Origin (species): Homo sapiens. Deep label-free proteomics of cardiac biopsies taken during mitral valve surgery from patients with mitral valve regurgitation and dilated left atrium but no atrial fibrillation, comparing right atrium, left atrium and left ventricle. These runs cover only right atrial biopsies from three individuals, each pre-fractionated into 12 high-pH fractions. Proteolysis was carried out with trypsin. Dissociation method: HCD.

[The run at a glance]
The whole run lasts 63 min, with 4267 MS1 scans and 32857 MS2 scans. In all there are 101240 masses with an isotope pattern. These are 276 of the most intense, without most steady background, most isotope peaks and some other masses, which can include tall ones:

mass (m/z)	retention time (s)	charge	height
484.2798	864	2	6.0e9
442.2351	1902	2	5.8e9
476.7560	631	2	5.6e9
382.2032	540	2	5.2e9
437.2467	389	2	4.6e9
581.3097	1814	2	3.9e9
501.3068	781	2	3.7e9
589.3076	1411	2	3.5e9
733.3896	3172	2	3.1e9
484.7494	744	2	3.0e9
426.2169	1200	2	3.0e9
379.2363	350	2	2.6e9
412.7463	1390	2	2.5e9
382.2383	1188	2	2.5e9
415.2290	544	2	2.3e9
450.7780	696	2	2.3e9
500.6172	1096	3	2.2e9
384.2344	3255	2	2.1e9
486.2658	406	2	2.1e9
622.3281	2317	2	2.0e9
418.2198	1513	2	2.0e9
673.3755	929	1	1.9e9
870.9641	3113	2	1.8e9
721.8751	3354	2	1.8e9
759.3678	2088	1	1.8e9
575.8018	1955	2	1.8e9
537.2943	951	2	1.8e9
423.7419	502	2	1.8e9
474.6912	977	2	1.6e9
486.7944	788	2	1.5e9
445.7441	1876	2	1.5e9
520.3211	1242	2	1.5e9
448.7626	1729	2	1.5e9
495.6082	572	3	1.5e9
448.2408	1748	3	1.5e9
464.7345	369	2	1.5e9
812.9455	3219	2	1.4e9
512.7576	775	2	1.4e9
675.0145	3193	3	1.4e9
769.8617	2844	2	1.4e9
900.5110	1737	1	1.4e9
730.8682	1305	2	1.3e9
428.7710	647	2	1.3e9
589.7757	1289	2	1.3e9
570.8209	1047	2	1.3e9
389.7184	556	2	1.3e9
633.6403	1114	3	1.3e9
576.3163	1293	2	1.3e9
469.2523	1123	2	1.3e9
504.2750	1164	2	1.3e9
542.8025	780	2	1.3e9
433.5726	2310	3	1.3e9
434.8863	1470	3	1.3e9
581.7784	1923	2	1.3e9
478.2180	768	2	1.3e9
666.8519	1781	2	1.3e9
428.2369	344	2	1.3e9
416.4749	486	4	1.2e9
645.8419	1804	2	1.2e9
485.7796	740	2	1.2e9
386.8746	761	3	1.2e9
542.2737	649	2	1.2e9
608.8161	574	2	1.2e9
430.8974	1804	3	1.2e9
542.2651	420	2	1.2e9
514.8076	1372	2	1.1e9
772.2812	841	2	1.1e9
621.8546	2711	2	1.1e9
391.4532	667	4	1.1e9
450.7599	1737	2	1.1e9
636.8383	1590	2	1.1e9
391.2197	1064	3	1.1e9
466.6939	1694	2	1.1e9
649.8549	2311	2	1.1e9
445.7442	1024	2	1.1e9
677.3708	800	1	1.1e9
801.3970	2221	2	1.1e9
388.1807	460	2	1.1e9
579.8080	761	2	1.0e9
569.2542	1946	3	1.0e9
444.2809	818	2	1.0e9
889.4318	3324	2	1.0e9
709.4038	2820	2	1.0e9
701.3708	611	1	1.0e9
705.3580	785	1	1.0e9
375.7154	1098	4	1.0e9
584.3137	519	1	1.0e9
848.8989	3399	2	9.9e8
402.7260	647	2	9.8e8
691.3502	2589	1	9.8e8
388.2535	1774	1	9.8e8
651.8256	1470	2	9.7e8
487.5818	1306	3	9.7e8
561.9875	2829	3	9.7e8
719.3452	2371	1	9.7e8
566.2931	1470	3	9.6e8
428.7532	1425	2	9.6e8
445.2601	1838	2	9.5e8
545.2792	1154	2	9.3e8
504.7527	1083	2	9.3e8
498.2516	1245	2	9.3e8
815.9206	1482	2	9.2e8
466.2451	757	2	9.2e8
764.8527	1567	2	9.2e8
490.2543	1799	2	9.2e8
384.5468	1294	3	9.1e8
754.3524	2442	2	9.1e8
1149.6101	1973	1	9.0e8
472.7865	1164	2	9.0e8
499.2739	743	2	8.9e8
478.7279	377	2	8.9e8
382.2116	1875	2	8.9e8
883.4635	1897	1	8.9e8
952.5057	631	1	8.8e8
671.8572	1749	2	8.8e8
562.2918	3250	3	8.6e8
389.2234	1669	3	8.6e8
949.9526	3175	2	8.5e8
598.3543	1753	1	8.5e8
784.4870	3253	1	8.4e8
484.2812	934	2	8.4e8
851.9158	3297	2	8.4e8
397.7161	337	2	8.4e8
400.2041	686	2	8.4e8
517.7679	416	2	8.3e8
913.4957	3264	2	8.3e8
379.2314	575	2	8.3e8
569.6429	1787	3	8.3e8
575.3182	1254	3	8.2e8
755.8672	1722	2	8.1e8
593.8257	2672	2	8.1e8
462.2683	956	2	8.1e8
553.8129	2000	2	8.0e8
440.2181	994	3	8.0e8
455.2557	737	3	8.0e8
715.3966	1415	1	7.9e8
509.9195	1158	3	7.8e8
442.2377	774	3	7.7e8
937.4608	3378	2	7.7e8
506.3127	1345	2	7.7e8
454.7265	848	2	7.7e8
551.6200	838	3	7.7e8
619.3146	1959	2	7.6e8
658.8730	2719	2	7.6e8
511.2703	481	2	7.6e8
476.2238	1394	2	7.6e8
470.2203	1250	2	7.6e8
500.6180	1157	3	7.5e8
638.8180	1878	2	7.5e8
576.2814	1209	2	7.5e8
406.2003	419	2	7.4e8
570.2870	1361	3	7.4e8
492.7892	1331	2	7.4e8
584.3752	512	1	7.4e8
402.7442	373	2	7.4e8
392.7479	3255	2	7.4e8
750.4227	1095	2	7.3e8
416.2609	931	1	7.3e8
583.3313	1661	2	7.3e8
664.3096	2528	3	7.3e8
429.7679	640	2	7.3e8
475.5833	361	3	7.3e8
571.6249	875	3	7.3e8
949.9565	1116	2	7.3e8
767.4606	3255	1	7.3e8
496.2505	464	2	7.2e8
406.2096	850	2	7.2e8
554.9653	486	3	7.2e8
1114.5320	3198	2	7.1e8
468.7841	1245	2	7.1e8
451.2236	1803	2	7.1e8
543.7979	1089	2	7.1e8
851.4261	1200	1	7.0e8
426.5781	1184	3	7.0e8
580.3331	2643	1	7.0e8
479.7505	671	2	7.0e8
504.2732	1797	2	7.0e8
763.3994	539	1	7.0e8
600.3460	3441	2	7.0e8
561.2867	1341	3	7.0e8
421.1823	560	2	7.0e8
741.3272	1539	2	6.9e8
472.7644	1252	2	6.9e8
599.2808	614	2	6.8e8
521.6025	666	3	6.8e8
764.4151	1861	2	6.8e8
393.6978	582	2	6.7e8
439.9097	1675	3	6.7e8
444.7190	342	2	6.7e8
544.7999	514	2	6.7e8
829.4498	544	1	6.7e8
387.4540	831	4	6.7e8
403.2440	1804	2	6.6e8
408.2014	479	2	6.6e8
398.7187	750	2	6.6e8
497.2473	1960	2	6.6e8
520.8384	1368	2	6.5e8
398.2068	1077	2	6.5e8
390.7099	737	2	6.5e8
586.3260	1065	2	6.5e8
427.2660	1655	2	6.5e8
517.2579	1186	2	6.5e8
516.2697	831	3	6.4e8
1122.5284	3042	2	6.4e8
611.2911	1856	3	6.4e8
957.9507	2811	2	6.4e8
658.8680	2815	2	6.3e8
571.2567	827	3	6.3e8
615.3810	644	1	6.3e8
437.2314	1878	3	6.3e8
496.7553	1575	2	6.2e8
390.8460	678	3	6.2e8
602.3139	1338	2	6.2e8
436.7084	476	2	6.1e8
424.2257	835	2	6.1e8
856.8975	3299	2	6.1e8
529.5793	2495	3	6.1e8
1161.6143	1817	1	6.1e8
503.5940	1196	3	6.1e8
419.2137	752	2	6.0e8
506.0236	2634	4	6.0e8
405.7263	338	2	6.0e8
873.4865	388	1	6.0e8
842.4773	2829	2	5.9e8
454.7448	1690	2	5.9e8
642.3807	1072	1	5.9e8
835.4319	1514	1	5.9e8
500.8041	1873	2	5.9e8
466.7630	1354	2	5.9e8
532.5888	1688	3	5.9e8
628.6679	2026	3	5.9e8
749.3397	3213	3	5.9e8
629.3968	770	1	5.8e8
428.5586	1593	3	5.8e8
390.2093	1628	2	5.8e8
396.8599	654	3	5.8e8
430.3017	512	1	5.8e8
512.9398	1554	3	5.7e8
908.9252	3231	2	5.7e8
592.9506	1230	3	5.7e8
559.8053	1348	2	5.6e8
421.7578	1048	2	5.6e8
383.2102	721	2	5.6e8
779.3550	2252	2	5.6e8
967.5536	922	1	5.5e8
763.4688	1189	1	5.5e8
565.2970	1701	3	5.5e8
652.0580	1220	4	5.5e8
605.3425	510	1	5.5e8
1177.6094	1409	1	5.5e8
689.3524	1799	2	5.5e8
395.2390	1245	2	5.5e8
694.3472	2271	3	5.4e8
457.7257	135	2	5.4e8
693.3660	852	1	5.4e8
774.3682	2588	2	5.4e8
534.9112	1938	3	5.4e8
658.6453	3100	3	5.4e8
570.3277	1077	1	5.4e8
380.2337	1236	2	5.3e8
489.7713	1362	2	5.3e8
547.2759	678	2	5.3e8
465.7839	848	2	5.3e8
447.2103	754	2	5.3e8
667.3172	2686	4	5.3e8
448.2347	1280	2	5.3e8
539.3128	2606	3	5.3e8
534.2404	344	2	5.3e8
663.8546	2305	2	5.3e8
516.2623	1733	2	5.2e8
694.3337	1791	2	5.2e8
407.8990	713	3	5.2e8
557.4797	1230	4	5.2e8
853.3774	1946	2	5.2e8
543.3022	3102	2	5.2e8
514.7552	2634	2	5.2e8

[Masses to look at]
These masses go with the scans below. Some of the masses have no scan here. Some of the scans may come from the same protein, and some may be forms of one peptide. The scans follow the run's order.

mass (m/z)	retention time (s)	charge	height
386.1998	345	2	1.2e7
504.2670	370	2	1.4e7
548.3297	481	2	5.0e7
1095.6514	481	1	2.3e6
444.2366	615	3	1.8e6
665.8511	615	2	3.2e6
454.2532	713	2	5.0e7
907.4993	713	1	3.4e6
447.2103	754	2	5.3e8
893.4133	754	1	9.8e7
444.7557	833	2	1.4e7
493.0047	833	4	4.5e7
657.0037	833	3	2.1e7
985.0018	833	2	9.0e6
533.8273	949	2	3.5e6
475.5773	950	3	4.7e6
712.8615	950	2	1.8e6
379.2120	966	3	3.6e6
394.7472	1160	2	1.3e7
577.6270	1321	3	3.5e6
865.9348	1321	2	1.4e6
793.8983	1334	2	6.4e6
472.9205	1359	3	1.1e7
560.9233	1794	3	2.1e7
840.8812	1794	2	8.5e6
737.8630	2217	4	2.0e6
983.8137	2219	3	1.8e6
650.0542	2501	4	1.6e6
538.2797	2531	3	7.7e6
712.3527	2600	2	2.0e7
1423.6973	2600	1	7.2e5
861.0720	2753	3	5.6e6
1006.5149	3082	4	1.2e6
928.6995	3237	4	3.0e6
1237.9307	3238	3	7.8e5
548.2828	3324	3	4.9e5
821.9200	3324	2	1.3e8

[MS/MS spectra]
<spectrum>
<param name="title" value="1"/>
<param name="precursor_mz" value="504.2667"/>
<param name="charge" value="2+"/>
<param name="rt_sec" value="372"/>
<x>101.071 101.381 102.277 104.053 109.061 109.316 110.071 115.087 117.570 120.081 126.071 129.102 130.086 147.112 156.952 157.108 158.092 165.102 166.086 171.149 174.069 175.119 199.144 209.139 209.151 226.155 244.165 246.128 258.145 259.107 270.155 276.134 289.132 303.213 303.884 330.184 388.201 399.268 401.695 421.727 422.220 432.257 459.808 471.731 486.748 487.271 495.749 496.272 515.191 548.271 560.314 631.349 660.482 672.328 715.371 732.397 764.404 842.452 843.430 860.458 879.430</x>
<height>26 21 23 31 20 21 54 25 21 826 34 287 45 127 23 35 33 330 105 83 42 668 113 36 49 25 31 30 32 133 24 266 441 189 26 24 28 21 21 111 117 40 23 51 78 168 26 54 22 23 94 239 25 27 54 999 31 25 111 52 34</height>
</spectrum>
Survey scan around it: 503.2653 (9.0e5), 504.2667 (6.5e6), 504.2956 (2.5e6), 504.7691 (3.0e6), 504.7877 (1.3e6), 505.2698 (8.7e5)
Identified fragments:
175.119 → y1
303.213 → y2
432.257 → y3
560.314 → y4
631.349 → y5
732.397 → y6
860.458 → y7
276.134 → b2
157.108 → y1-H2O
158.092 → y1-NH3
715.371 → y6-NH3
842.452 → y7-H2O
843.430 → y7-NH3
421.727 → y7-H2O 2+
422.220 → y7-NH3 2+
259.107 → b2-NH3
495.749 → prec-NH3 2+
258.145 → int EK
101.071 → imm(Q)
120.081 → imm(F)
Interpretation: FQTAQEKR
Reliability: secure
Runners-up: none in contention

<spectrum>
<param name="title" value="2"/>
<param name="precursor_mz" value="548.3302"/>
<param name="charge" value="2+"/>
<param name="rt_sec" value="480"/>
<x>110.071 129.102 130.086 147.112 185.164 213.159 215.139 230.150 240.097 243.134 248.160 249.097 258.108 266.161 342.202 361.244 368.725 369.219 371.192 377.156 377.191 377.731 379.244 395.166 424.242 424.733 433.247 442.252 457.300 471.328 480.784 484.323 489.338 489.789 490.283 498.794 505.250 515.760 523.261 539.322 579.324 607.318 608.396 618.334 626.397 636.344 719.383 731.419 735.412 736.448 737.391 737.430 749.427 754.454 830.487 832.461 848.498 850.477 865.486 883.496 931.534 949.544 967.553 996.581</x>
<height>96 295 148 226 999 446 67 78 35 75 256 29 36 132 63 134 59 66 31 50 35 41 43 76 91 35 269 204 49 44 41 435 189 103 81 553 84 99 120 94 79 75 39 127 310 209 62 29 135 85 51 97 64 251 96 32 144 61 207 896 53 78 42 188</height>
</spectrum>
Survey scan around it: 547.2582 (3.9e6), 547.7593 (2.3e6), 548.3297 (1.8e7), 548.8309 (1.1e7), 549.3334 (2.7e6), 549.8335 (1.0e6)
Identified fragments:
147.112 → y1
248.160 → y2
361.244 → y3
489.338 → y4
626.397 → y5
754.454 → y6
377.731 → y6 2+
883.496 → y7
442.252 → y7 2+
996.581 → y8
498.794 → y8 2+
213.159 → b2
342.202 → b3
607.318 → b5
735.412 → b6
848.498 → b7
949.544 → b8
129.102 → y1-H2O
130.086 → y1-NH3
230.150 → y2-H2O
471.328 → y4-H2O
736.448 → y6-H2O
737.430 → y6-NH3
368.725 → y6-H2O 2+
369.219 → y6-NH3 2+
865.486 → y7-H2O
433.247 → y7-H2O 2+
489.789 → y8-H2O 2+
490.283 → y8-NH3 2+
830.487 → b7-H2O
931.534 → b8-H2O
185.164 → a2
579.324 → a5
539.322 → prec-H2O 2+
215.139 → int LT
240.097 → int EQ-H2O
243.134 → int LE
258.108 → int EQ
266.161 → int HK
371.192 → int LEQ
377.156 → int EQH-H2O
379.244 → int HKL
395.166 → int EQH
523.261 → int EQHK
110.071 → imm(H)
Interpretation: VLEQHKLTK
Reliability: secure
Runners-up: none in contention

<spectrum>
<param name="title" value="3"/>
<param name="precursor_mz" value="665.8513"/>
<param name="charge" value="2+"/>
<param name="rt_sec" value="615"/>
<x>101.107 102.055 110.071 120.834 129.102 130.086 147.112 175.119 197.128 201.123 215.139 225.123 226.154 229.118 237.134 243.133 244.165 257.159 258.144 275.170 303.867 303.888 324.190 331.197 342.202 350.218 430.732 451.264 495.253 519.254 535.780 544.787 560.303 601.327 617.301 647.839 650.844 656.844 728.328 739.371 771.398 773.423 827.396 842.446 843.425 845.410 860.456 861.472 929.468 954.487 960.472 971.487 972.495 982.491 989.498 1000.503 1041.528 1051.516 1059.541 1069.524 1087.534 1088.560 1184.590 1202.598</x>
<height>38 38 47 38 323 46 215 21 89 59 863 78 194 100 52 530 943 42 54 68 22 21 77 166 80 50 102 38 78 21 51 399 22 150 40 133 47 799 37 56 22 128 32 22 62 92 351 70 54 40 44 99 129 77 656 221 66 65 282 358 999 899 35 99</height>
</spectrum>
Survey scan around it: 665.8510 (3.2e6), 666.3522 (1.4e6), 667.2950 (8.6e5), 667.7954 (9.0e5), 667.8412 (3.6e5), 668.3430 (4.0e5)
Identified fragments:
147.112 → y1
244.165 → y2
331.197 → y3
560.303 → y6
773.423 → y8
860.456 → y9
430.732 → y9 2+
989.498 → y10
495.253 → y10 2+
1088.560 → y11
544.787 → y11 2+
601.327 → y12 2+
243.133 → b2
342.202 → b3
771.398 → b7
929.468 → b9
1000.503 → b10
1087.534 → b11
1184.590 → b12
129.102 → y1-H2O
130.086 → y1-NH3
226.154 → y2-H2O
842.446 → y9-H2O
843.425 → y9-NH3
971.487 → y10-H2O
535.780 → y11-H2O 2+
225.123 → b2-H2O
324.190 → b3-H2O
982.491 → b10-H2O
1069.524 → b11-H2O
102.055 → a1
215.139 → a2
1059.541 → a11
656.844 → prec-H2O 2+
201.123 → int VE-CO
229.118 → int VE
101.107 → imm(K)
Interpretation: EIVESGRGTASPK
Reliability: secure
Runners-up: none in contention

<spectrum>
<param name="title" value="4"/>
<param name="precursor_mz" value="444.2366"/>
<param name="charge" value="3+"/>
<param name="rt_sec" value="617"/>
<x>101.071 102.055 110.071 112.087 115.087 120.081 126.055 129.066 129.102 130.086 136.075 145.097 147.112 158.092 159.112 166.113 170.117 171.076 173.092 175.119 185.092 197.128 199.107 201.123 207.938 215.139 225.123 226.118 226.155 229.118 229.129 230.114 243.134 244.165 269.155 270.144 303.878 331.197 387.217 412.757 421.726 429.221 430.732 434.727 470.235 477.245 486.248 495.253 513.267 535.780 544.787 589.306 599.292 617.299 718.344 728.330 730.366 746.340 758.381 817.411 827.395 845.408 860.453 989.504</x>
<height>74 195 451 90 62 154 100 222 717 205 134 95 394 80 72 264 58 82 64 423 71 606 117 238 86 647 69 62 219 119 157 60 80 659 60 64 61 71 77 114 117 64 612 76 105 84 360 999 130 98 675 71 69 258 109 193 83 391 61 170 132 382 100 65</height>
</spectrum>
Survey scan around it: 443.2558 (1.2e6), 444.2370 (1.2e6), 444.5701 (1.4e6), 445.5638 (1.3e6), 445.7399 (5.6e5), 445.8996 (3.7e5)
Same neutral mass as scan 3, at another charge and at about the same time. Shared peaks include that scan's y1, y2, y3, y9, y9 2+, y10, y10 2+ and y11 2+.
Identified fragments:
147.112 → y1
244.165 → y2
331.197 → y3
387.217 → y8 2+
860.453 → y9
430.732 → y9 2+
989.504 → y10
495.253 → y10 2+
544.787 → y11 2+
243.134 → b2
129.102 → y1-H2O
130.086 → y1-NH3
226.155 → y2-H2O
421.726 → y9-H2O 2+
535.780 → y11-H2O 2+
225.123 → b2-H2O
102.055 → a1
215.139 → a2
145.097 → int TA-CO
173.092 → int TA
185.092 → int SP
201.123 → int VE-CO
229.118 → int VE
230.114 → int GTA
112.087 → imm(R-NH3)
Interpretation: EIVESGRGTASPK
Reliability: secure
Runners-up: none in contention

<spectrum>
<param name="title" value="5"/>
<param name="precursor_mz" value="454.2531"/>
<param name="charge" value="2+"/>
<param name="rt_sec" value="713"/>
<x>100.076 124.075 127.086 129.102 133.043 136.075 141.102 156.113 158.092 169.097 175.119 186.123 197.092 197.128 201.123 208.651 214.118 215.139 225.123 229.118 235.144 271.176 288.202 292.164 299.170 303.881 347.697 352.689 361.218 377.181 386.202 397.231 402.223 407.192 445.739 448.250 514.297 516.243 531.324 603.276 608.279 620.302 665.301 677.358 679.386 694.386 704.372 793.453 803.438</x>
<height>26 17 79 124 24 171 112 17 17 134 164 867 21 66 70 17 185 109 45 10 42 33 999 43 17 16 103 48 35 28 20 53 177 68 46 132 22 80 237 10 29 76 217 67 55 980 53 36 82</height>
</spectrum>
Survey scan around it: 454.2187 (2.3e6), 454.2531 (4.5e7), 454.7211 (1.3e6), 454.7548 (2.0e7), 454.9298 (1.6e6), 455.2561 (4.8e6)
Identified fragments:
175.119 → y1
288.202 → y2
531.324 → y4
694.386 → y5
347.697 → y5 2+
793.453 → y6
397.231 → y6 2+
214.118 → b2
377.181 → b3
620.302 → b5
158.092 → y1-NH3
271.176 → y2-NH3
386.202 → y3-NH3
514.297 → y4-NH3
677.358 → y5-NH3
197.092 → b2-NH3
603.276 → b5-NH3
186.123 → a2
445.739 → prec-NH3 2+
201.123 → int DL-CO
229.118 → int DL
292.164 → int YK
407.192 → int YKD
136.075 → imm(Y)
Interpretation: NVYKDLR
Reliability: secure
Runners-up: none in contention
Probable second peptide in the scan: ELGC[Carbamidomethyl]SSVR/2 at m/z 454.22, with y3 361.218, y4 448.250, y5 608.279, y6 665.301

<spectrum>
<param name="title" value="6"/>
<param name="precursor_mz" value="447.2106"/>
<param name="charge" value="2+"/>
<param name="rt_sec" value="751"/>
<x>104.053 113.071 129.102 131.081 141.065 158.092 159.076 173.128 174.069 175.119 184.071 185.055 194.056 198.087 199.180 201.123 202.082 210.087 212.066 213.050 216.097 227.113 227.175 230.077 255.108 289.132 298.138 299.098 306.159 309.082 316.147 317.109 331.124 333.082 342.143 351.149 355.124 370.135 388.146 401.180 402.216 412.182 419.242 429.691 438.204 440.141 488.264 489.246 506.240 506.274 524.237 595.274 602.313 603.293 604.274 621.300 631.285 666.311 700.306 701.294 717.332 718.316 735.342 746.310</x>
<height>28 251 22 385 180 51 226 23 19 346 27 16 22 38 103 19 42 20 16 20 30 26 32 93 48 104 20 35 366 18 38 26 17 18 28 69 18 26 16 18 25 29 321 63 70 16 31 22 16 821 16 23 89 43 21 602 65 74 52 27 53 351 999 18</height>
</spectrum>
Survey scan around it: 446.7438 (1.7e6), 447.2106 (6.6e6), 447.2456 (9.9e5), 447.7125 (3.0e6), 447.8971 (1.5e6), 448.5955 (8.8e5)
Identified fragments:
175.119 → y1
306.159 → y2
419.242 → y3
506.274 → y4
621.300 → y5
735.342 → y6
159.076 → b2
388.146 → b4
158.092 → y1-NH3
289.132 → y2-NH3
402.216 → y3-NH3
488.264 → y4-H2O
489.246 → y4-NH3
603.293 → y5-H2O
604.274 → y5-NH3
717.332 → y6-H2O
718.316 → y6-NH3
141.065 → b2-H2O
255.108 → b3-H2O
370.135 → b4-H2O
701.294 → b7-H2O
131.081 → a2
438.204 → prec-H2O 2+
173.128 → int SL-CO
198.087 → int TN-H2O
201.123 → int SL
202.082 → int ND-CO
216.097 → int TN
230.077 → int ND
298.138 → int DSL-H2O
299.098 → int NDS-H2O
316.147 → int DSL
317.109 → int NDS
331.124 → int TND
104.053 → imm(M)
Interpretation: GTNDSLMR
Reliability: secure
Runners-up: none in contention

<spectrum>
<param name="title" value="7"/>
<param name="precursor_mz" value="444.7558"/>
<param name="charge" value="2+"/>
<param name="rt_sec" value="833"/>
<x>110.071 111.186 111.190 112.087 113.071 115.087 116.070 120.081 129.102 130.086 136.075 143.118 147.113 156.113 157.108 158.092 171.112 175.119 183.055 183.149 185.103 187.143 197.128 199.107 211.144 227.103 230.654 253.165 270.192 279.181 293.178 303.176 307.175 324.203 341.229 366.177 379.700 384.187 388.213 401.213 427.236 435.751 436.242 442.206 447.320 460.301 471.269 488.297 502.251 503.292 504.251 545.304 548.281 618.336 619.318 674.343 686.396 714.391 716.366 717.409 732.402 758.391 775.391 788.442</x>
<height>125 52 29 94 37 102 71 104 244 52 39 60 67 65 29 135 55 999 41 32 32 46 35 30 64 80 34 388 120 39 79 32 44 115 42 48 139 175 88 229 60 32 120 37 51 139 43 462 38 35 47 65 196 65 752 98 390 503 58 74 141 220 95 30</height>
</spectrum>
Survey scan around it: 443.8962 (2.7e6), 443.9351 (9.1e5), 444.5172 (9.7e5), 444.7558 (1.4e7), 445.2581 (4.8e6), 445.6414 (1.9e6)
Identified fragments:
175.119 → y1
401.213 → y3
548.281 → y4
619.318 → y5
388.213 → y6 2+
270.192 → b2
341.229 → b3
488.297 → b4
293.178 → b5 2+
714.391 → b6
157.108 → y1-H2O
158.092 → y1-NH3
384.187 → y3-NH3
758.391 → y6-NH3
379.700 → y6-NH3 2+
253.165 → b2-NH3
324.203 → b3-NH3
471.269 → b4-NH3
460.301 → a4
686.396 → a6
435.751 → prec-H2O 2+
436.242 → prec-NH3 2+
199.107 → int PE-CO
227.103 → int PE
112.087 → imm(R-NH3)
120.081 → imm(F)
Interpretation: LRAFPER
Reliability: secure
Runners-up: none in contention

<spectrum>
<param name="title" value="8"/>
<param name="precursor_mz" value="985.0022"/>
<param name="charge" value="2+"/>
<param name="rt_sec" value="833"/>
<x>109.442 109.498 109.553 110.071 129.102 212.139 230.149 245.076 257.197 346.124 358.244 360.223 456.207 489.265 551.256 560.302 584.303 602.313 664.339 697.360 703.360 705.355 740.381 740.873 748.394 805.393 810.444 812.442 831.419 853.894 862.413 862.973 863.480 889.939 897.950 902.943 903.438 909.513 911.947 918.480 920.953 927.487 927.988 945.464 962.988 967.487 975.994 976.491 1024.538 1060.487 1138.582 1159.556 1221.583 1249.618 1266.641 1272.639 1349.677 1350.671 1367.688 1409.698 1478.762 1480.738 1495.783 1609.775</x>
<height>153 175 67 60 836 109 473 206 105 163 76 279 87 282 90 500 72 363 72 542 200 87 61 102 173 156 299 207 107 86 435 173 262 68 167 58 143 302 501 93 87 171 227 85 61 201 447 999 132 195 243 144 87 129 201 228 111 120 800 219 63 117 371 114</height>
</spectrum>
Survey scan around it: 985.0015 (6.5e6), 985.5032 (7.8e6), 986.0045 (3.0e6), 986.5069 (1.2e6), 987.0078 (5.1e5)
Identified fragments:
360.223 → y3
489.265 → y4
560.302 → y5
697.360 → y6
810.444 → y7
909.513 → y8
1024.538 → y9
1138.582 → y10
1266.641 → y11
1367.688 → y12
1495.783 → y13
748.394 → y13 2+
812.442 → y14 2+
862.973 → y15 2+
927.487 → y16 2+
245.076 → b2
346.124 → b3
602.313 → b5
703.360 → b6
831.419 → b7
945.464 → b8
1060.487 → b9
1159.556 → b10
1272.639 → b11
1409.698 → b12
705.355 → b12 2+
1480.738 → b13
740.873 → b13 2+
1609.775 → b14
805.393 → b14 2+
862.413 → b15 2+
911.947 → b16 2+
129.102 → y1-H2O
1249.618 → y11-NH3
1349.677 → y12-H2O
1350.671 → y12-NH3
1478.762 → y13-NH3
918.480 → y16-H2O 2+
456.207 → b4-H2O
584.303 → b5-H2O
853.894 → b15-NH3 2+
902.943 → b16-H2O 2+
903.438 → b16-NH3 2+
975.994 → prec-H2O 2+
976.491 → prec-NH3 2+
212.139 → int TK-H2O
230.149 → int TK
257.197 → int KK
358.244 → int TKK
110.071 → imm(H)
863.480 → y15 2+ 13C
927.988 → y16 2+ 13C
Interpretation: DETKKTQNDVLHAENVK
Reliability: secure
Runners-up: none in contention

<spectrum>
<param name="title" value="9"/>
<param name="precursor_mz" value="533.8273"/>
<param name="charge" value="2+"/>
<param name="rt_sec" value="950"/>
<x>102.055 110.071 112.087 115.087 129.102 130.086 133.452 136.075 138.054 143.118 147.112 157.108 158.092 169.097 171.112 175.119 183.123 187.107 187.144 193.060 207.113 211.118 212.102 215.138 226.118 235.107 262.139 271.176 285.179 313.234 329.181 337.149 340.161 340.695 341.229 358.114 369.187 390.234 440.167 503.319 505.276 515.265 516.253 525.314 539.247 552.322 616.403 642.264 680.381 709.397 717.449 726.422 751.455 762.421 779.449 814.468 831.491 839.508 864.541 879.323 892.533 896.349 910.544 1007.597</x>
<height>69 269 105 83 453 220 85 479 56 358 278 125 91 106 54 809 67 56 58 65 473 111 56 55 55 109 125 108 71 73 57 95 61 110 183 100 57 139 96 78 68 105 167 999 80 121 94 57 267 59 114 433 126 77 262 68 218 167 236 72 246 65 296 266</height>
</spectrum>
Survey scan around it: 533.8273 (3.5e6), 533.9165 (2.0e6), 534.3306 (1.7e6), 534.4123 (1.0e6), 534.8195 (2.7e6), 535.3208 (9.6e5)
Identified fragments:
175.119 → y1
726.422 → y6
839.508 → y7
910.544 → y8
341.229 → b3
552.322 → b5
680.381 → b6
340.695 → b6 2+
779.449 → b7
892.533 → b8
157.108 → y1-H2O
158.092 → y1-NH3
271.176 → y2-NH3
709.397 → y6-NH3
211.118 → b2-NH3
762.421 → b7-NH3
313.234 → a3
751.455 → a7
864.541 → a8
525.314 → prec-NH3 2+
212.102 → int PN
340.161 → int PNQ
112.087 → imm(R-NH3)
Interpretation: RAIPNQVIR
Reliability: secure
Runners-up: none in contention
Probable second peptide in the scan: AYNTLIKDK/2 at m/z 533.30, with y1 147.112, b2 235.107, y2 262.139, y3 390.234, y4 503.319, y5 616.403, y6 717.449, y7 831.491

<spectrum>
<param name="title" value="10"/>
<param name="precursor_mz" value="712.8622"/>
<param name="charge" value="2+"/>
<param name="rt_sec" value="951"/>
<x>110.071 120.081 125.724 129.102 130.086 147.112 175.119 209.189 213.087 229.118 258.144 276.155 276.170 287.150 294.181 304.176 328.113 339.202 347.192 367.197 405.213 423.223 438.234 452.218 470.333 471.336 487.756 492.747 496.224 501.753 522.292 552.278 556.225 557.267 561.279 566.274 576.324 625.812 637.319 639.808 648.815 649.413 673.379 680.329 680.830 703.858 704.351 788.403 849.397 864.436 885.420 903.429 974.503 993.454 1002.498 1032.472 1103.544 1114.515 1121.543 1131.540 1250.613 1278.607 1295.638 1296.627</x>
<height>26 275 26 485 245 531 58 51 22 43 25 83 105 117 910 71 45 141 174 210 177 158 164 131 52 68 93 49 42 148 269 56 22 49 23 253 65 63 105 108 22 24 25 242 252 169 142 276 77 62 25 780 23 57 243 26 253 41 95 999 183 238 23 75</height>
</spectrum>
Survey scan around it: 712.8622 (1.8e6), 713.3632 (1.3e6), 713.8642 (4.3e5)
Identified fragments:
147.112 → y1
294.181 → y2
423.223 → y3
522.292 → y4
637.319 → y5
849.397 → y7
993.454 → y9
1121.543 → y10
561.279 → y10 2+
304.176 → b2
576.324 → b5
673.379 → b6
788.403 → b7
903.429 → b8
452.218 → b8 2+
1002.498 → b9
501.753 → b9 2+
1131.540 → b10
566.274 → b10 2+
1278.607 → b11
639.808 → b11 2+
129.102 → y1-H2O
130.086 → y1-NH3
276.170 → y2-H2O
405.213 → y3-H2O
1103.544 → y10-H2O
287.150 → b2-NH3
885.420 → b8-H2O
492.747 → b9-H2O 2+
1114.515 → b10-NH3
557.267 → b10-H2O 2+
974.503 → a9
1250.613 → a11
703.858 → prec-H2O 2+
704.351 → prec-NH3 2+
213.087 → int PD
229.118 → int VE
328.113 → int PDD
556.225 → int PDDVE
120.081 → imm(F)
Interpretation: FRKGSPDDVEFK
Reliability: secure
Runners-up: none in contention

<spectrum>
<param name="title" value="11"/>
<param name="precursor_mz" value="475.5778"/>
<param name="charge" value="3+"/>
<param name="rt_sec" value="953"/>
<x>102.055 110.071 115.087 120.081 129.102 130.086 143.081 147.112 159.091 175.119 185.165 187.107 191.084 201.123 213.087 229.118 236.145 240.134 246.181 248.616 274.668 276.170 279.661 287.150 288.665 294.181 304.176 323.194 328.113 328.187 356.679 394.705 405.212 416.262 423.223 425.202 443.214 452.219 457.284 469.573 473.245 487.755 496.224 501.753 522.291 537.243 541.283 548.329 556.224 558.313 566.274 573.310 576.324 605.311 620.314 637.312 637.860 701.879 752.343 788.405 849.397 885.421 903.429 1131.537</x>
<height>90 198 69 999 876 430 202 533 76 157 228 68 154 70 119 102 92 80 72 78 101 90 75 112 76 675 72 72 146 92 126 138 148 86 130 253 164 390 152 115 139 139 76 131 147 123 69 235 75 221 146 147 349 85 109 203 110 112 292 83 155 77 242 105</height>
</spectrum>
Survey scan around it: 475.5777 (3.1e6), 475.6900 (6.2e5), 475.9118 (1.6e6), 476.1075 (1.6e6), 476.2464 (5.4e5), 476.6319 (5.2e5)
Same neutral mass as scan 10, in a different charge state and at about the same time. Recurring here: that scan's b10, b10 2+, y1, y2, y3, y4, y5 and y7.
Identified fragments:
147.112 → y1
294.181 → y2
423.223 → y3
522.291 → y4
637.312 → y5
752.343 → y6
849.397 → y7
425.202 → y7 2+
304.176 → b2
576.324 → b5
288.665 → b5 2+
788.405 → b7
394.705 → b7 2+
903.429 → b8
452.219 → b8 2+
501.753 → b9 2+
1131.537 → b10
566.274 → b10 2+
129.102 → y1-H2O
130.086 → y1-NH3
276.170 → y2-H2O
405.212 → y3-H2O
287.150 → b2-NH3
236.145 → b4-H2O 2+
558.313 → b5-H2O
279.661 → b5-H2O 2+
328.187 → b6-H2O 2+
885.421 → b8-H2O
443.214 → b8-H2O 2+
548.329 → a5
469.573 → prec-H2O 3+
201.123 → int VE-CO
213.087 → int PD
229.118 → int VE
328.113 → int PDD
556.224 → int PDDVE
102.055 → imm(E)
120.081 → imm(F)
Interpretation: FRKGSPDDVEFK
Reliability: secure
Runners-up: none in contention

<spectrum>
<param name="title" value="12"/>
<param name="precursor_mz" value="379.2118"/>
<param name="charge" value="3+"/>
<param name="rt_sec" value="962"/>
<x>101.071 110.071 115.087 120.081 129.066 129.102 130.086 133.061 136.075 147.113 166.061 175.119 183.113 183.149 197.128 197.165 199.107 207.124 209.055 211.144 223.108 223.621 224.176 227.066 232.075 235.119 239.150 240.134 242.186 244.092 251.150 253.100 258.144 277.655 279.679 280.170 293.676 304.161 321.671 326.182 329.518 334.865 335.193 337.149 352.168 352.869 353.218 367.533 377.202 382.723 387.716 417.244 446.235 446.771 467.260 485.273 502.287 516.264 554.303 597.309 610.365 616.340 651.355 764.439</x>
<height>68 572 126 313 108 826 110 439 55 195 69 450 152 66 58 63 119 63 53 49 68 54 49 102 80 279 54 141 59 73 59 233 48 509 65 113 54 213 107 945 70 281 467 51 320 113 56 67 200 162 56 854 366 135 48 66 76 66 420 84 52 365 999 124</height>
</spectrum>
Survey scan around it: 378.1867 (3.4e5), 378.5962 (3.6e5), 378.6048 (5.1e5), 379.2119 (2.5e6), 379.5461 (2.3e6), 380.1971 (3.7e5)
Identified fragments:
175.119 → y1
304.161 → y2
417.244 → y3
554.303 → y4
277.655 → y4 2+
651.355 → y5
326.182 → y5 2+
764.439 → y6
382.723 → y6 2+
446.771 → y7 2+
244.092 → b2
485.273 → b4
502.287 → y8-NH3 2+
227.066 → b2-NH3
467.260 → b4-H2O
183.149 → int LP-CO
207.124 → int PH-CO
211.144 → int LP
235.119 → int PH
242.186 → int KL
251.150 → int HL
101.071 → imm(Q)
110.071 → imm(H)
Interpretation: DQKLPHLER
Reliability: secure
Runners-up: none in contention

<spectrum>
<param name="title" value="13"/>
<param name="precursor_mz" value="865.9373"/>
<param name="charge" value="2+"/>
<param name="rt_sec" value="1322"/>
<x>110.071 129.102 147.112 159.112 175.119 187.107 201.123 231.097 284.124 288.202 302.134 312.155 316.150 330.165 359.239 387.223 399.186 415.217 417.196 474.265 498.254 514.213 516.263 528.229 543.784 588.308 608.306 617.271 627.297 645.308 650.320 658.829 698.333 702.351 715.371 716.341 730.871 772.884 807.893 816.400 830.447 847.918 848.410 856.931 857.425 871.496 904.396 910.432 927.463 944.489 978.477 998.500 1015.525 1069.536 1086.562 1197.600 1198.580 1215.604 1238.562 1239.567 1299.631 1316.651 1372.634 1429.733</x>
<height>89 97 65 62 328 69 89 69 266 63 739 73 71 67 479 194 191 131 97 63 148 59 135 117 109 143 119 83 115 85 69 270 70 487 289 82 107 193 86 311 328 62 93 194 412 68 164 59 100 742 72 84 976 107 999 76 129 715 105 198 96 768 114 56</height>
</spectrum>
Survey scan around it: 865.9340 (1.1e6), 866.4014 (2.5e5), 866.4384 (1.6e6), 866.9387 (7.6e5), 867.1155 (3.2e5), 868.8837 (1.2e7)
Identified fragments:
175.119 → y1
288.202 → y2
359.239 → y3
474.265 → y4
588.308 → y5
702.351 → y6
830.447 → y7
944.489 → y8
1015.525 → y9
1086.562 → y10
543.784 → y10 2+
1215.604 → y11
608.306 → y11 2+
1316.651 → y12
658.829 → y12 2+
1429.733 → y13
715.371 → y13 2+
772.884 → y14 2+
816.400 → y15 2+
187.107 → b2
302.134 → b3
415.217 → b4
516.263 → b5
645.308 → b6
716.341 → b7
1372.634 → b13
927.463 → y8-NH3
998.500 → y9-NH3
1069.536 → y10-NH3
1197.600 → y11-H2O
1198.580 → y11-NH3
1299.631 → y12-NH3
650.320 → y12-NH3 2+
807.893 → y15-NH3 2+
284.124 → b3-H2O
498.254 → b5-H2O
627.297 → b6-H2O
698.333 → b7-H2O
159.112 → a2
387.223 → a4
856.931 → prec-H2O 2+
857.425 → prec-NH3 2+
231.097 → int TQ[Deamidated]
312.155 → int DLT-H2O
316.150 → int SDL
330.165 → int DLT
417.196 → int SDLT
Interpretation: VSDLTQ[Deamidated]AANKNNDALR
Reliability: secure
Runners-up: none in contention

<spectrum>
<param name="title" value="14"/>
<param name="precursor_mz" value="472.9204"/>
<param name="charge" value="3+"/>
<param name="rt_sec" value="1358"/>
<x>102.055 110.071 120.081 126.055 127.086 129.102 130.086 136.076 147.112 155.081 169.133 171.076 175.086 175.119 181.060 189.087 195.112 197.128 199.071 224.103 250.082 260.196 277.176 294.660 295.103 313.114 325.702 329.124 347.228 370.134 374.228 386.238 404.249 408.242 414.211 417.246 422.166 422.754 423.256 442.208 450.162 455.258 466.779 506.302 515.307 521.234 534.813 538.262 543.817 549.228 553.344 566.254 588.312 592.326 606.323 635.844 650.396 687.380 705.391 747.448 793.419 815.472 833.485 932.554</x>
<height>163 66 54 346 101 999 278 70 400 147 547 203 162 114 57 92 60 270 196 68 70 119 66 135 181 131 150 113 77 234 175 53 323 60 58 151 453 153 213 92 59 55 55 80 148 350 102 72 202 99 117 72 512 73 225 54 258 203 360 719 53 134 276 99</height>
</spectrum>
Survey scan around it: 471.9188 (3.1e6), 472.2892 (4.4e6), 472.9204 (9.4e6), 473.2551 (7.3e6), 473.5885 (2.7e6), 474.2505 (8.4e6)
Identified fragments:
147.112 → y1
260.196 → y2
347.228 → y3
404.249 → y4
606.323 → y5
705.391 → y6
833.485 → y7
417.246 → y7 2+
932.554 → y8
466.779 → y8 2+
515.307 → y9 2+
543.817 → y10 2+
129.102 → y1-H2O
130.086 → y1-NH3
386.238 → y4-H2O
588.312 → y5-H2O
294.660 → y5-H2O 2+
687.380 → y6-H2O
815.472 → y7-H2O
408.242 → y7-H2O 2+
506.302 → y9-H2O 2+
534.813 → y10-H2O 2+
592.326 → y11-NH3 2+
635.844 → y12-NH3 2+
199.071 → b2-H2O
313.114 → b3-H2O
370.134 → b4-H2O
566.254 → b6-H2O
793.419 → b8-H2O
102.055 → a1
189.087 → a2
127.086 → int GP-CO
155.081 → int GP
169.133 → int PV-CO
197.128 → int PV
Interpretation: ESNGPVKVW[Oxidation]GSIK
Reliability: favoured
Runners-up: none in contention

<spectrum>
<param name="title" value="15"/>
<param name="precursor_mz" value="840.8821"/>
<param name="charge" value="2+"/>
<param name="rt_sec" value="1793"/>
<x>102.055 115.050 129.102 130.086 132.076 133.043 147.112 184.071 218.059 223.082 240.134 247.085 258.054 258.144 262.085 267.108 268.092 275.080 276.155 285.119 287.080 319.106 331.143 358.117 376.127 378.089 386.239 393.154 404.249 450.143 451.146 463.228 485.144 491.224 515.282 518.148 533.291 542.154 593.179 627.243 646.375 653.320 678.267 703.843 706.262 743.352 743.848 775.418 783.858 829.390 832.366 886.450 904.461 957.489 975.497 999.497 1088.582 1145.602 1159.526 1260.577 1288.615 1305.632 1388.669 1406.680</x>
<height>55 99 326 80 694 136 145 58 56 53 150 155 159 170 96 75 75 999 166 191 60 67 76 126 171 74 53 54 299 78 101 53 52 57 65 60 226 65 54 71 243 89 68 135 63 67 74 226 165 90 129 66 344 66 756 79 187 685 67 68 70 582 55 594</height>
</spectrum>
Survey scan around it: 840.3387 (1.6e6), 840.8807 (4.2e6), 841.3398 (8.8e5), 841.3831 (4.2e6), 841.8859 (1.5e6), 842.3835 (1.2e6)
Identified fragments:
147.112 → y1
276.155 → y2
404.249 → y3
533.291 → y4
646.375 → y5
775.418 → y6
904.461 → y7
975.497 → y8
1088.582 → y9
1145.602 → y10
1305.632 → y11
653.320 → y11 2+
1406.680 → y12
703.843 → y12 2+
783.858 → y13 2+
275.080 → b2
376.127 → b3
593.179 → b5
706.262 → b6
129.102 → y1-H2O
130.086 → y1-NH3
258.144 → y2-H2O
386.239 → y3-H2O
515.282 → y4-H2O
886.450 → y7-H2O
957.489 → y8-H2O
1288.615 → y11-NH3
1388.669 → y12-H2O
258.054 → b2-NH3
358.117 → b3-H2O
518.148 → b4-H2O
247.085 → a2
678.267 → a6
832.366 → prec-NH3 2+
218.059 → int C[Carbamidomethyl]G
262.085 → int C[Carbamidomethyl]T
319.106 → int TC[Carbamidomethyl]G
331.143 → int C[Carbamidomethyl]GL
102.055 → imm(E)
133.043 → imm(C(cam))
Interpretation: NC[Carbamidomethyl]TC[Carbamidomethyl]GLAEELEKEK
Reliability: secure
Runners-up: none in contention

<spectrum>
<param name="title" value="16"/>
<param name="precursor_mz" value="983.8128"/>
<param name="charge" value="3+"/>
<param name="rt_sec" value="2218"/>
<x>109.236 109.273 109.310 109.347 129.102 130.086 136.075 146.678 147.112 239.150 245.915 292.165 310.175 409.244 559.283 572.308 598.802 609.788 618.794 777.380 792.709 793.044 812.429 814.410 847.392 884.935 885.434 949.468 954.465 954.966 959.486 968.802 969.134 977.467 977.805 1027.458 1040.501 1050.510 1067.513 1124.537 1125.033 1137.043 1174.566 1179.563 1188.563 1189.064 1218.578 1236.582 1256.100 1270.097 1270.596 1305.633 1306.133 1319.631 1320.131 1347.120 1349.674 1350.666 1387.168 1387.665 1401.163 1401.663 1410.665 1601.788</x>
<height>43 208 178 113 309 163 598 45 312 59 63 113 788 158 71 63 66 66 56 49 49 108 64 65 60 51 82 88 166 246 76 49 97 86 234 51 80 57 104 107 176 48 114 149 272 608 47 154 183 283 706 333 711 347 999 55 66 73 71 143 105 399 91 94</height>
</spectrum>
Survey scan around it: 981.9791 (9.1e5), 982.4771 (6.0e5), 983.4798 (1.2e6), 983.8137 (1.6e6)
Identified fragments:
147.112 → y1
310.175 → y2
409.244 → y3
572.308 → y4
814.410 → y6
1040.501 → y8
598.802 → y9 2+
884.935 → y14 2+
777.380 → b6
949.468 → b8
1050.510 → b9
1179.563 → b10
1236.582 → b11
618.794 → b11 2+
1349.674 → b12
954.465 → b16 2+
1067.513 → b18 2+
1124.537 → b19 2+
1188.563 → b20 2+
1270.097 → b21 2+
1319.631 → b22 2+
1401.163 → b23 2+
129.102 → y1-H2O
130.086 → y1-NH3
292.165 → y2-H2O
239.150 → b2-NH3
1218.578 → b11-H2O
609.788 → b11-H2O 2+
977.467 → prec-NH3 3+
136.075 → imm(Y)
885.434 → y14 2+ 13C
954.966 → b16 2+ 13C
977.805 → prec-NH3 3+ 13C
1125.033 → b19 2+ 13C
1189.064 → b20 2+ 13C
1270.596 → b21 2+ 13C
1320.131 → b22 2+ 13C
1350.666 → b12 13C
1401.663 → b23 2+ 13C
Interpretation: VREQYTTATEGIC[Carbamidomethyl]IERPENQYVYK via the M+2 peak
Reliability: secure
Runners-up: none in contention

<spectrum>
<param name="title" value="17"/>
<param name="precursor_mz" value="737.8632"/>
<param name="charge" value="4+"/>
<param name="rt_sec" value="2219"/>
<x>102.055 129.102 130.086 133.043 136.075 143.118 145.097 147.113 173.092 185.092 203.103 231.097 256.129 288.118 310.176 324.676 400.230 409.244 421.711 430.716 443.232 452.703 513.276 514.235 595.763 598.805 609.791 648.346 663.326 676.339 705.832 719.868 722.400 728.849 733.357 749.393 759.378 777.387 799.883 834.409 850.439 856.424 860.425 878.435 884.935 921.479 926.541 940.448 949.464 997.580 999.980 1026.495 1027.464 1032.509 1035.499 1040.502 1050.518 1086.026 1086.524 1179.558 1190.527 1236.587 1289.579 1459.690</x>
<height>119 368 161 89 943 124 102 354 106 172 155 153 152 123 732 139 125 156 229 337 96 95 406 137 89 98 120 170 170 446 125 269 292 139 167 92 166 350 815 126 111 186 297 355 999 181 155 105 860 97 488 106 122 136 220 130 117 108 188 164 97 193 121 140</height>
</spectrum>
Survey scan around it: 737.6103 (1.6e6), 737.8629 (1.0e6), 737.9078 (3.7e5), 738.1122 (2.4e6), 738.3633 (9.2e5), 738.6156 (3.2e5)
Identified fragments:
147.113 → y1
310.176 → y2
409.244 → y3
1040.502 → y8
598.805 → y9 2+
663.326 → y10 2+
719.868 → y11 2+
799.883 → y12 2+
856.424 → y13 2+
884.935 → y14 2+
999.980 → y16 2+
1035.499 → y17 2+
1086.026 → y18 2+
513.276 → b4
676.339 → b5
777.387 → b6
878.435 → b7
949.464 → b8
1050.518 → b9
1179.558 → b10
1236.587 → b11
129.102 → y1-H2O
130.086 → y1-NH3
940.448 → y15-H2O 2+
1026.495 → y17-H2O 2+
759.378 → b6-H2O
860.425 → b7-H2O
430.716 → b7-H2O 2+
1032.509 → b9-H2O
609.791 → b11-H2O 2+
648.346 → a5
749.393 → a6
850.439 → a7
921.479 → a8
733.357 → prec-NH3 4+
145.097 → int TA-CO
173.092 → int TA
185.092 → int TT-H2O
203.103 → int TT
231.097 → int TE
288.118 → int TEG
102.055 → imm(E)
133.043 → imm(C(cam))
136.075 → imm(Y)
1086.524 → y18 2+ 13C
Interpretation: VREQYTTATEGIC[Carbamidomethyl]IERPENQYVYK via the M+1 peak
Reliability: secure
Runners-up: none in contention

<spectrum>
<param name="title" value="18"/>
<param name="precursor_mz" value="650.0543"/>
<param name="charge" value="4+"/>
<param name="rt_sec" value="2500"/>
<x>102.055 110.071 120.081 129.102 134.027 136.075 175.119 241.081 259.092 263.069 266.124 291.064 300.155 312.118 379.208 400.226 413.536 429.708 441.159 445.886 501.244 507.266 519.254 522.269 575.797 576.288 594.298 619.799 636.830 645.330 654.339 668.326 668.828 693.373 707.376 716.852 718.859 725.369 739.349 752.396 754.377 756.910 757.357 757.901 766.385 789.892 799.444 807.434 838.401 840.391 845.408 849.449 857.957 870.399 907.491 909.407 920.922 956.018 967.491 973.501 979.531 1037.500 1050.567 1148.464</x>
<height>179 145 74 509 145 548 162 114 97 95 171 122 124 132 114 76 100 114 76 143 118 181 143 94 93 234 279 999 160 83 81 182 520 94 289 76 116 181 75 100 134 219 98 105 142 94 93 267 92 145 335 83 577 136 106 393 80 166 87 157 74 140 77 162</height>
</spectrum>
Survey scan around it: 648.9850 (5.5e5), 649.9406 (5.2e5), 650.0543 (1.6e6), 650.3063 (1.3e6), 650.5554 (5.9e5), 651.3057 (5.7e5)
Identified fragments: none made
Interpretation: unknown

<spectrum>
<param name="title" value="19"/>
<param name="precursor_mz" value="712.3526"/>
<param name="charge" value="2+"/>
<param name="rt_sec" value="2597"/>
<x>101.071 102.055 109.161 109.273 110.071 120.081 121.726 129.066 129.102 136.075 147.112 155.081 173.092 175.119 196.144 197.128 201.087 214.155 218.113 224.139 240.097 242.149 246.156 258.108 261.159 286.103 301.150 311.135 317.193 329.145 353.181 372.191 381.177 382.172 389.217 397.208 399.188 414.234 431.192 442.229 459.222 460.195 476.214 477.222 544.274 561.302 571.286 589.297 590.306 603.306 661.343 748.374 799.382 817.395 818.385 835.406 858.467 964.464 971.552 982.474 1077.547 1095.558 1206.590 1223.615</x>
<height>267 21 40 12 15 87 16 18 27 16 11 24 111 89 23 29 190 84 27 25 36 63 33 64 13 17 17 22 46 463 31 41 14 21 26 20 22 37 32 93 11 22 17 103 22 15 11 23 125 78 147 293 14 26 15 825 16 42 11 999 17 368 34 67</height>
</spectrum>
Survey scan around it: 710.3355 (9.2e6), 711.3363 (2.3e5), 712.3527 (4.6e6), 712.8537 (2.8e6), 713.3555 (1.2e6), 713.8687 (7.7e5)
Identified fragments:
175.119 → y1
246.156 → y2
317.193 → y3
477.222 → y4
590.306 → y5
661.343 → y6
748.374 → y7
835.406 → y8
982.474 → y9
1095.558 → y10
1223.615 → y11
201.087 → b2
329.145 → b3
442.229 → b4
589.297 → b5
460.195 → y4-NH3
817.395 → y8-H2O
818.385 → y8-NH3
964.464 → y9-H2O
1077.547 → y10-H2O
1206.590 → y11-NH3
603.306 → y11-H2O 2+
311.135 → b3-H2O
571.286 → b5-H2O
173.092 → a2
301.150 → a3
414.234 → a4
561.302 → a5
214.155 → int QL-CO
240.097 → int EQ-H2O
242.149 → int QL
258.108 → int EQ
261.159 → int LF
389.217 → int QLF
101.071 → imm(Q)
102.055 → imm(E)
120.081 → imm(F)
Interpretation: AEQLFSSALC[Carbamidomethyl]AAR
Reliability: secure
Runners-up: none in contention

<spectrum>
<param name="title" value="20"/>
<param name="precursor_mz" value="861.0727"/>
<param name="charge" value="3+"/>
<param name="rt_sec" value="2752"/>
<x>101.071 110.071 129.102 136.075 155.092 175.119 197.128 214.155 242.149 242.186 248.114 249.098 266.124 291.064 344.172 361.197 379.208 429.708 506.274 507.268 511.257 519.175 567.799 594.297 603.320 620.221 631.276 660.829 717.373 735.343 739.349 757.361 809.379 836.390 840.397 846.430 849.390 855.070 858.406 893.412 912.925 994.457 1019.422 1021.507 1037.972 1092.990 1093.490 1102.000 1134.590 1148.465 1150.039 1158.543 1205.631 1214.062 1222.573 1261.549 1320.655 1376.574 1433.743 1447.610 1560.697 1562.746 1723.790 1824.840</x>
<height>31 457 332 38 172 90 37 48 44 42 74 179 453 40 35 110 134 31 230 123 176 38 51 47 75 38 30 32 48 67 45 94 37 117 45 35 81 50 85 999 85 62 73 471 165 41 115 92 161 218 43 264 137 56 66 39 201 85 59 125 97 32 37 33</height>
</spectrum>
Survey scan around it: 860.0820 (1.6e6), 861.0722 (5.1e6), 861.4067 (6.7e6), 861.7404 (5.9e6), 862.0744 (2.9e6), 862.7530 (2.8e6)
Identified fragments: none made
Interpretation: none found

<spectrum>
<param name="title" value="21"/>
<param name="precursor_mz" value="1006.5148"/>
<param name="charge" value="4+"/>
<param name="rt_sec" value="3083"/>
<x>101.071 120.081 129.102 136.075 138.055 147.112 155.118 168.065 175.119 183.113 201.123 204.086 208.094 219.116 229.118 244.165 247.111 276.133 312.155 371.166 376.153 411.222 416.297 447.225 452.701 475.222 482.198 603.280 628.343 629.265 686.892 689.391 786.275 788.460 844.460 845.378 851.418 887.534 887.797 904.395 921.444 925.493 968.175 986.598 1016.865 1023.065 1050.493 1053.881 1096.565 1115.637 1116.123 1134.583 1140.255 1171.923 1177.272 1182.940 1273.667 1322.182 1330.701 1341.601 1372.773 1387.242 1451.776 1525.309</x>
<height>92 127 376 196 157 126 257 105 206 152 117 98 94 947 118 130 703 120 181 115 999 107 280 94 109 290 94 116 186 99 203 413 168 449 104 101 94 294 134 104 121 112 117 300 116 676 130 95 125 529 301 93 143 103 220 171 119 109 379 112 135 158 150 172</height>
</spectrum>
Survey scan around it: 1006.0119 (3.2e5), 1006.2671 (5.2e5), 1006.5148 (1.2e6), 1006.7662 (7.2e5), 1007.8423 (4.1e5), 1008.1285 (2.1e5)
Identified fragments:
175.119 → y1
416.297 → y3
689.391 → y6
788.460 → y7
887.534 → y8
986.598 → y9
1115.637 → y10
1372.773 → y12
686.892 → y12 2+
844.460 → y15 2+
1023.065 → y18 2+
1273.667 → y23 2+
1330.701 → y24 2+
1387.242 → y25 2+
1016.865 → y27 3+
1140.255 → y30 3+
1182.940 → y31 3+
247.111 → b2
376.153 → b3
475.222 → b4
603.280 → b5
845.378 → b7
1322.182 → y24-NH3 2+
183.113 → b2-CH4SO
312.155 → b3-CH4SO
411.222 → b4-CH4SO
219.116 → a2
447.225 → a4
201.123 → int TV
229.118 → int VE
276.133 → int QF
371.166 → int QNQ
101.071 → imm(Q)
120.081 → imm(F)
Interpretation: M[Oxidation]VEVQNQQFQINSNDGKPLFTVDEKEVVVGTDKLR via the M+2 peak
Reliability: secure
Runners-up: none in contention

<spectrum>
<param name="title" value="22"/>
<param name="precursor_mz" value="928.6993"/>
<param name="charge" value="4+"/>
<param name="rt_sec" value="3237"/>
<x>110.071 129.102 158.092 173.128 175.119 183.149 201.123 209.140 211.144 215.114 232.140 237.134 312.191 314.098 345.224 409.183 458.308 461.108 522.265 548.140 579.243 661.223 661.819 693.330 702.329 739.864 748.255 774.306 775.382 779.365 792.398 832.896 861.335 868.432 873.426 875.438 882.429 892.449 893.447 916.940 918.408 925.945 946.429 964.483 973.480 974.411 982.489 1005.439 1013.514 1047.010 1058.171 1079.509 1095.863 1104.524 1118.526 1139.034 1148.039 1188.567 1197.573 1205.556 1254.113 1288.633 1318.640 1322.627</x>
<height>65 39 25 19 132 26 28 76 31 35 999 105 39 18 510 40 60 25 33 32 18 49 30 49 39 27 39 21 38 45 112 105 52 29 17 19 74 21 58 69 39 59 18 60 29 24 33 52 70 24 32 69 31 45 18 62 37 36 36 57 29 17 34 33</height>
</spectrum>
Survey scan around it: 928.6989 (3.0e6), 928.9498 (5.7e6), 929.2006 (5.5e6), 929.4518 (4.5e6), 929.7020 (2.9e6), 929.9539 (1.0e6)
Identified fragments:
175.119 → y1
232.140 → y2
345.224 → y3
458.308 → y4
918.408 → y8
1005.439 → y9
1118.526 → y10
1205.556 → y11
1318.640 → y12
237.134 → b2
409.183 → b4
522.265 → b5
693.330 → b7
792.398 → b8
893.447 → b9
964.483 → b10
1079.509 → b11
1322.627 → b13
661.819 → b13 2+
739.864 → b15 2+
775.382 → b16 2+
832.896 → b17 2+
882.429 → b18 2+
925.945 → b19 2+
982.489 → b20 2+
1047.010 → b21 2+
1104.524 → b22 2+
1148.039 → b23 2+
1197.573 → b24 2+
1254.113 → b25 2+
158.092 → y1-NH3
215.114 → y2-NH3
875.438 → b9-H2O
873.426 → b18-H2O 2+
916.940 → b19-H2O 2+
973.480 → b20-H2O 2+
1139.034 → b23-H2O 2+
1188.567 → b24-H2O 2+
1288.633 → b26-H2O 2+
209.140 → a2
173.128 → int VT-CO
201.123 → int VT
461.108 → int GDHC[Trioxidation]
110.071 → imm(H)
Interpretation: HVGDLGNVTADKDGVADVSIEDSVISLSGDHC[Trioxidation]IIGR
Reliability: probable
Runners-up: none in contention

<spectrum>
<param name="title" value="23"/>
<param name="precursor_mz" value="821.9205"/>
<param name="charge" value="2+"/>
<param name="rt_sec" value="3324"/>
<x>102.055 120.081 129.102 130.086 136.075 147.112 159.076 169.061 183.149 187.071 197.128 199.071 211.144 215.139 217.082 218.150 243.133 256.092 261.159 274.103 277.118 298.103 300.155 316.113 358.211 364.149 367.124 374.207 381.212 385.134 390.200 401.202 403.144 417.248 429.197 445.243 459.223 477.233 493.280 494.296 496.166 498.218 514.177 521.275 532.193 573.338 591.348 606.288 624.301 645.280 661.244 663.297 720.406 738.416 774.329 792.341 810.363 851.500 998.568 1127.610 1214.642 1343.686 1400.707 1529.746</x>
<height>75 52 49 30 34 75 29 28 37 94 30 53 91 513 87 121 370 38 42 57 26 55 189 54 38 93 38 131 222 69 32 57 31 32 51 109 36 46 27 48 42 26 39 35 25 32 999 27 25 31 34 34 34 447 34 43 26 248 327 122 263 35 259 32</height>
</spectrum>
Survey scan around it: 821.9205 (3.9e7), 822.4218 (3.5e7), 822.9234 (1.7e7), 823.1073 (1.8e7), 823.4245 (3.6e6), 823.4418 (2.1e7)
Identified fragments:
147.112 → y1
218.150 → y2
381.212 → y3
494.296 → y4
591.348 → y5
738.416 → y6
851.500 → y7
998.568 → y8
1127.610 → y9
1214.642 → y10
1343.686 → y11
1400.707 → y12
1529.746 → y13
243.133 → b2
300.155 → b3
429.197 → b4
792.341 → b7
129.102 → y1-H2O
130.086 → y1-NH3
498.218 → b5-H2O
774.329 → b7-H2O
215.139 → a2
401.202 → a4
159.076 → int EG-CO
169.061 → int EG-H2O
183.149 → int PL-CO
187.071 → int EG
199.071 → int ES-H2O
211.144 → int PL
217.082 → int ES
256.092 → int GES-H2O
261.159 → int FL
274.103 → int GES
277.118 → int EF
298.103 → int EGE-H2O
316.113 → int EGE
358.211 → int LFP
364.149 → int SEF
374.207 → int PLY
390.200 → int EFL
403.144 → int EGES
445.243 → int PLYA
477.233 → int SEFL
521.275 → int FPLY
102.055 → imm(E)
120.081 → imm(F)
136.075 → imm(Y)
Interpretation: LEGESEFLFPLYAK
Reliability: secure
Runners-up: none in contention

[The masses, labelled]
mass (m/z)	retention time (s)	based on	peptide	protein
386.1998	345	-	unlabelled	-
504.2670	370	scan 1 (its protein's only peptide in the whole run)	FQTAQEKR	RPL3L (rests on one peptide)
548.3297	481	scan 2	VLEQHKLTK	RDX
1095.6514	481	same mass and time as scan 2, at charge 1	VLEQHKLTK	RDX
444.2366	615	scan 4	EIVESGRGTASPK	HIP1
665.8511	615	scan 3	EIVESGRGTASPK	HIP1
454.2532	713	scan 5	NVYKDLR	DNM2
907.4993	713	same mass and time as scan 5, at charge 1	NVYKDLR	DNM2
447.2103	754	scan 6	GTNDSLMR	DES
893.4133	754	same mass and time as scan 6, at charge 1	GTNDSLMR	DES
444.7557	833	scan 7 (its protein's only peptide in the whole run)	LRAFPER	NDUFAF8 (rests on one peptide)
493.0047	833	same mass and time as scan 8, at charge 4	DETKKTQNDVLHAENVK	RDX
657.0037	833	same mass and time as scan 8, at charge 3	DETKKTQNDVLHAENVK	RDX
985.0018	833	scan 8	DETKKTQNDVLHAENVK	RDX
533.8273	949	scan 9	RAIPNQVIR	a variant or close relative of DNM2
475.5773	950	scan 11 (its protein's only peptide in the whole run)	FRKGSPDDVEFK	SIRPA (or a close relative) (rests on one peptide)
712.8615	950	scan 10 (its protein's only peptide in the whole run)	FRKGSPDDVEFK	SIRPA (or a close relative) (rests on one peptide)
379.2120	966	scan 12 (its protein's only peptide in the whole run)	DQKLPHLER	GART (rests on one peptide)
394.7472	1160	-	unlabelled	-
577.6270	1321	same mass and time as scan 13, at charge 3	VSDLTQ[Deamidated]AANKNNDALR	DES
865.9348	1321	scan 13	VSDLTQ[Deamidated]AANKNNDALR	DES
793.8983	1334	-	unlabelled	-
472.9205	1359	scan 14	ESNGPVKVW[Oxidation]GSIK (uncertain)	SOD1, if the peptide is right
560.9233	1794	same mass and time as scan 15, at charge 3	NC[Carbamidomethyl]TC[Carbamidomethyl]GLAEELEKEK	CIAPIN1
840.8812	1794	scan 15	NC[Carbamidomethyl]TC[Carbamidomethyl]GLAEELEKEK	CIAPIN1
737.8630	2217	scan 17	VREQYTTATEGIC[Carbamidomethyl]IERPENQYVYK via the M+1 peak	SGCG
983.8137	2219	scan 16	VREQYTTATEGIC[Carbamidomethyl]IERPENQYVYK via the M+2 peak	SGCG
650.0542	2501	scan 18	unlabelled	-
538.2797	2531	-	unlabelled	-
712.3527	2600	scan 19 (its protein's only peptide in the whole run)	AEQLFSSALC[Carbamidomethyl]AAR	PDXP (rests on one peptide)
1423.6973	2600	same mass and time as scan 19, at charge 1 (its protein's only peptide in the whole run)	AEQLFSSALC[Carbamidomethyl]AAR	PDXP (rests on one peptide)
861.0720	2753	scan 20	unlabelled	-
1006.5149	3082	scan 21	M[Oxidation]VEVQNQQFQINSNDGKPLFTVDEKEVVVGTDKLR via the M+2 peak	SGCG
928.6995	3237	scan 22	HVGDLGNVTADKDGVADVSIEDSVISLSGDHC[Trioxidation]IIGR	SOD1
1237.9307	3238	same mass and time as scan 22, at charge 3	HVGDLGNVTADKDGVADVSIEDSVISLSGDHC[Trioxidation]IIGR	SOD1
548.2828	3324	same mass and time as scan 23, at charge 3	LEGESEFLFPLYAK	SGCG
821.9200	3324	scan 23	LEGESEFLFPLYAK	SGCG

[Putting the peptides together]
- Scans 2 and 8: 2 peptides of Radixin (RDX, P35241). These scans cover residues 157-165 and 540-556 of its 583 residues.
- Scans 5 and 9: 2 peptides of Dynamin-2 (DNM2, P50570) or of its close relatives.
- Scans 6 and 13: 2 peptides of Desmin (DES, P17661). These scans cover residues 300-315 and 340-347 of its 470 residues.
- Scans 16, 17, 21 and 23: 3 peptides of Gamma-sarcoglycan (SGCG, Q13326). These scans cover residues 2-25, 80-93 and 132-166 of its 291 residues.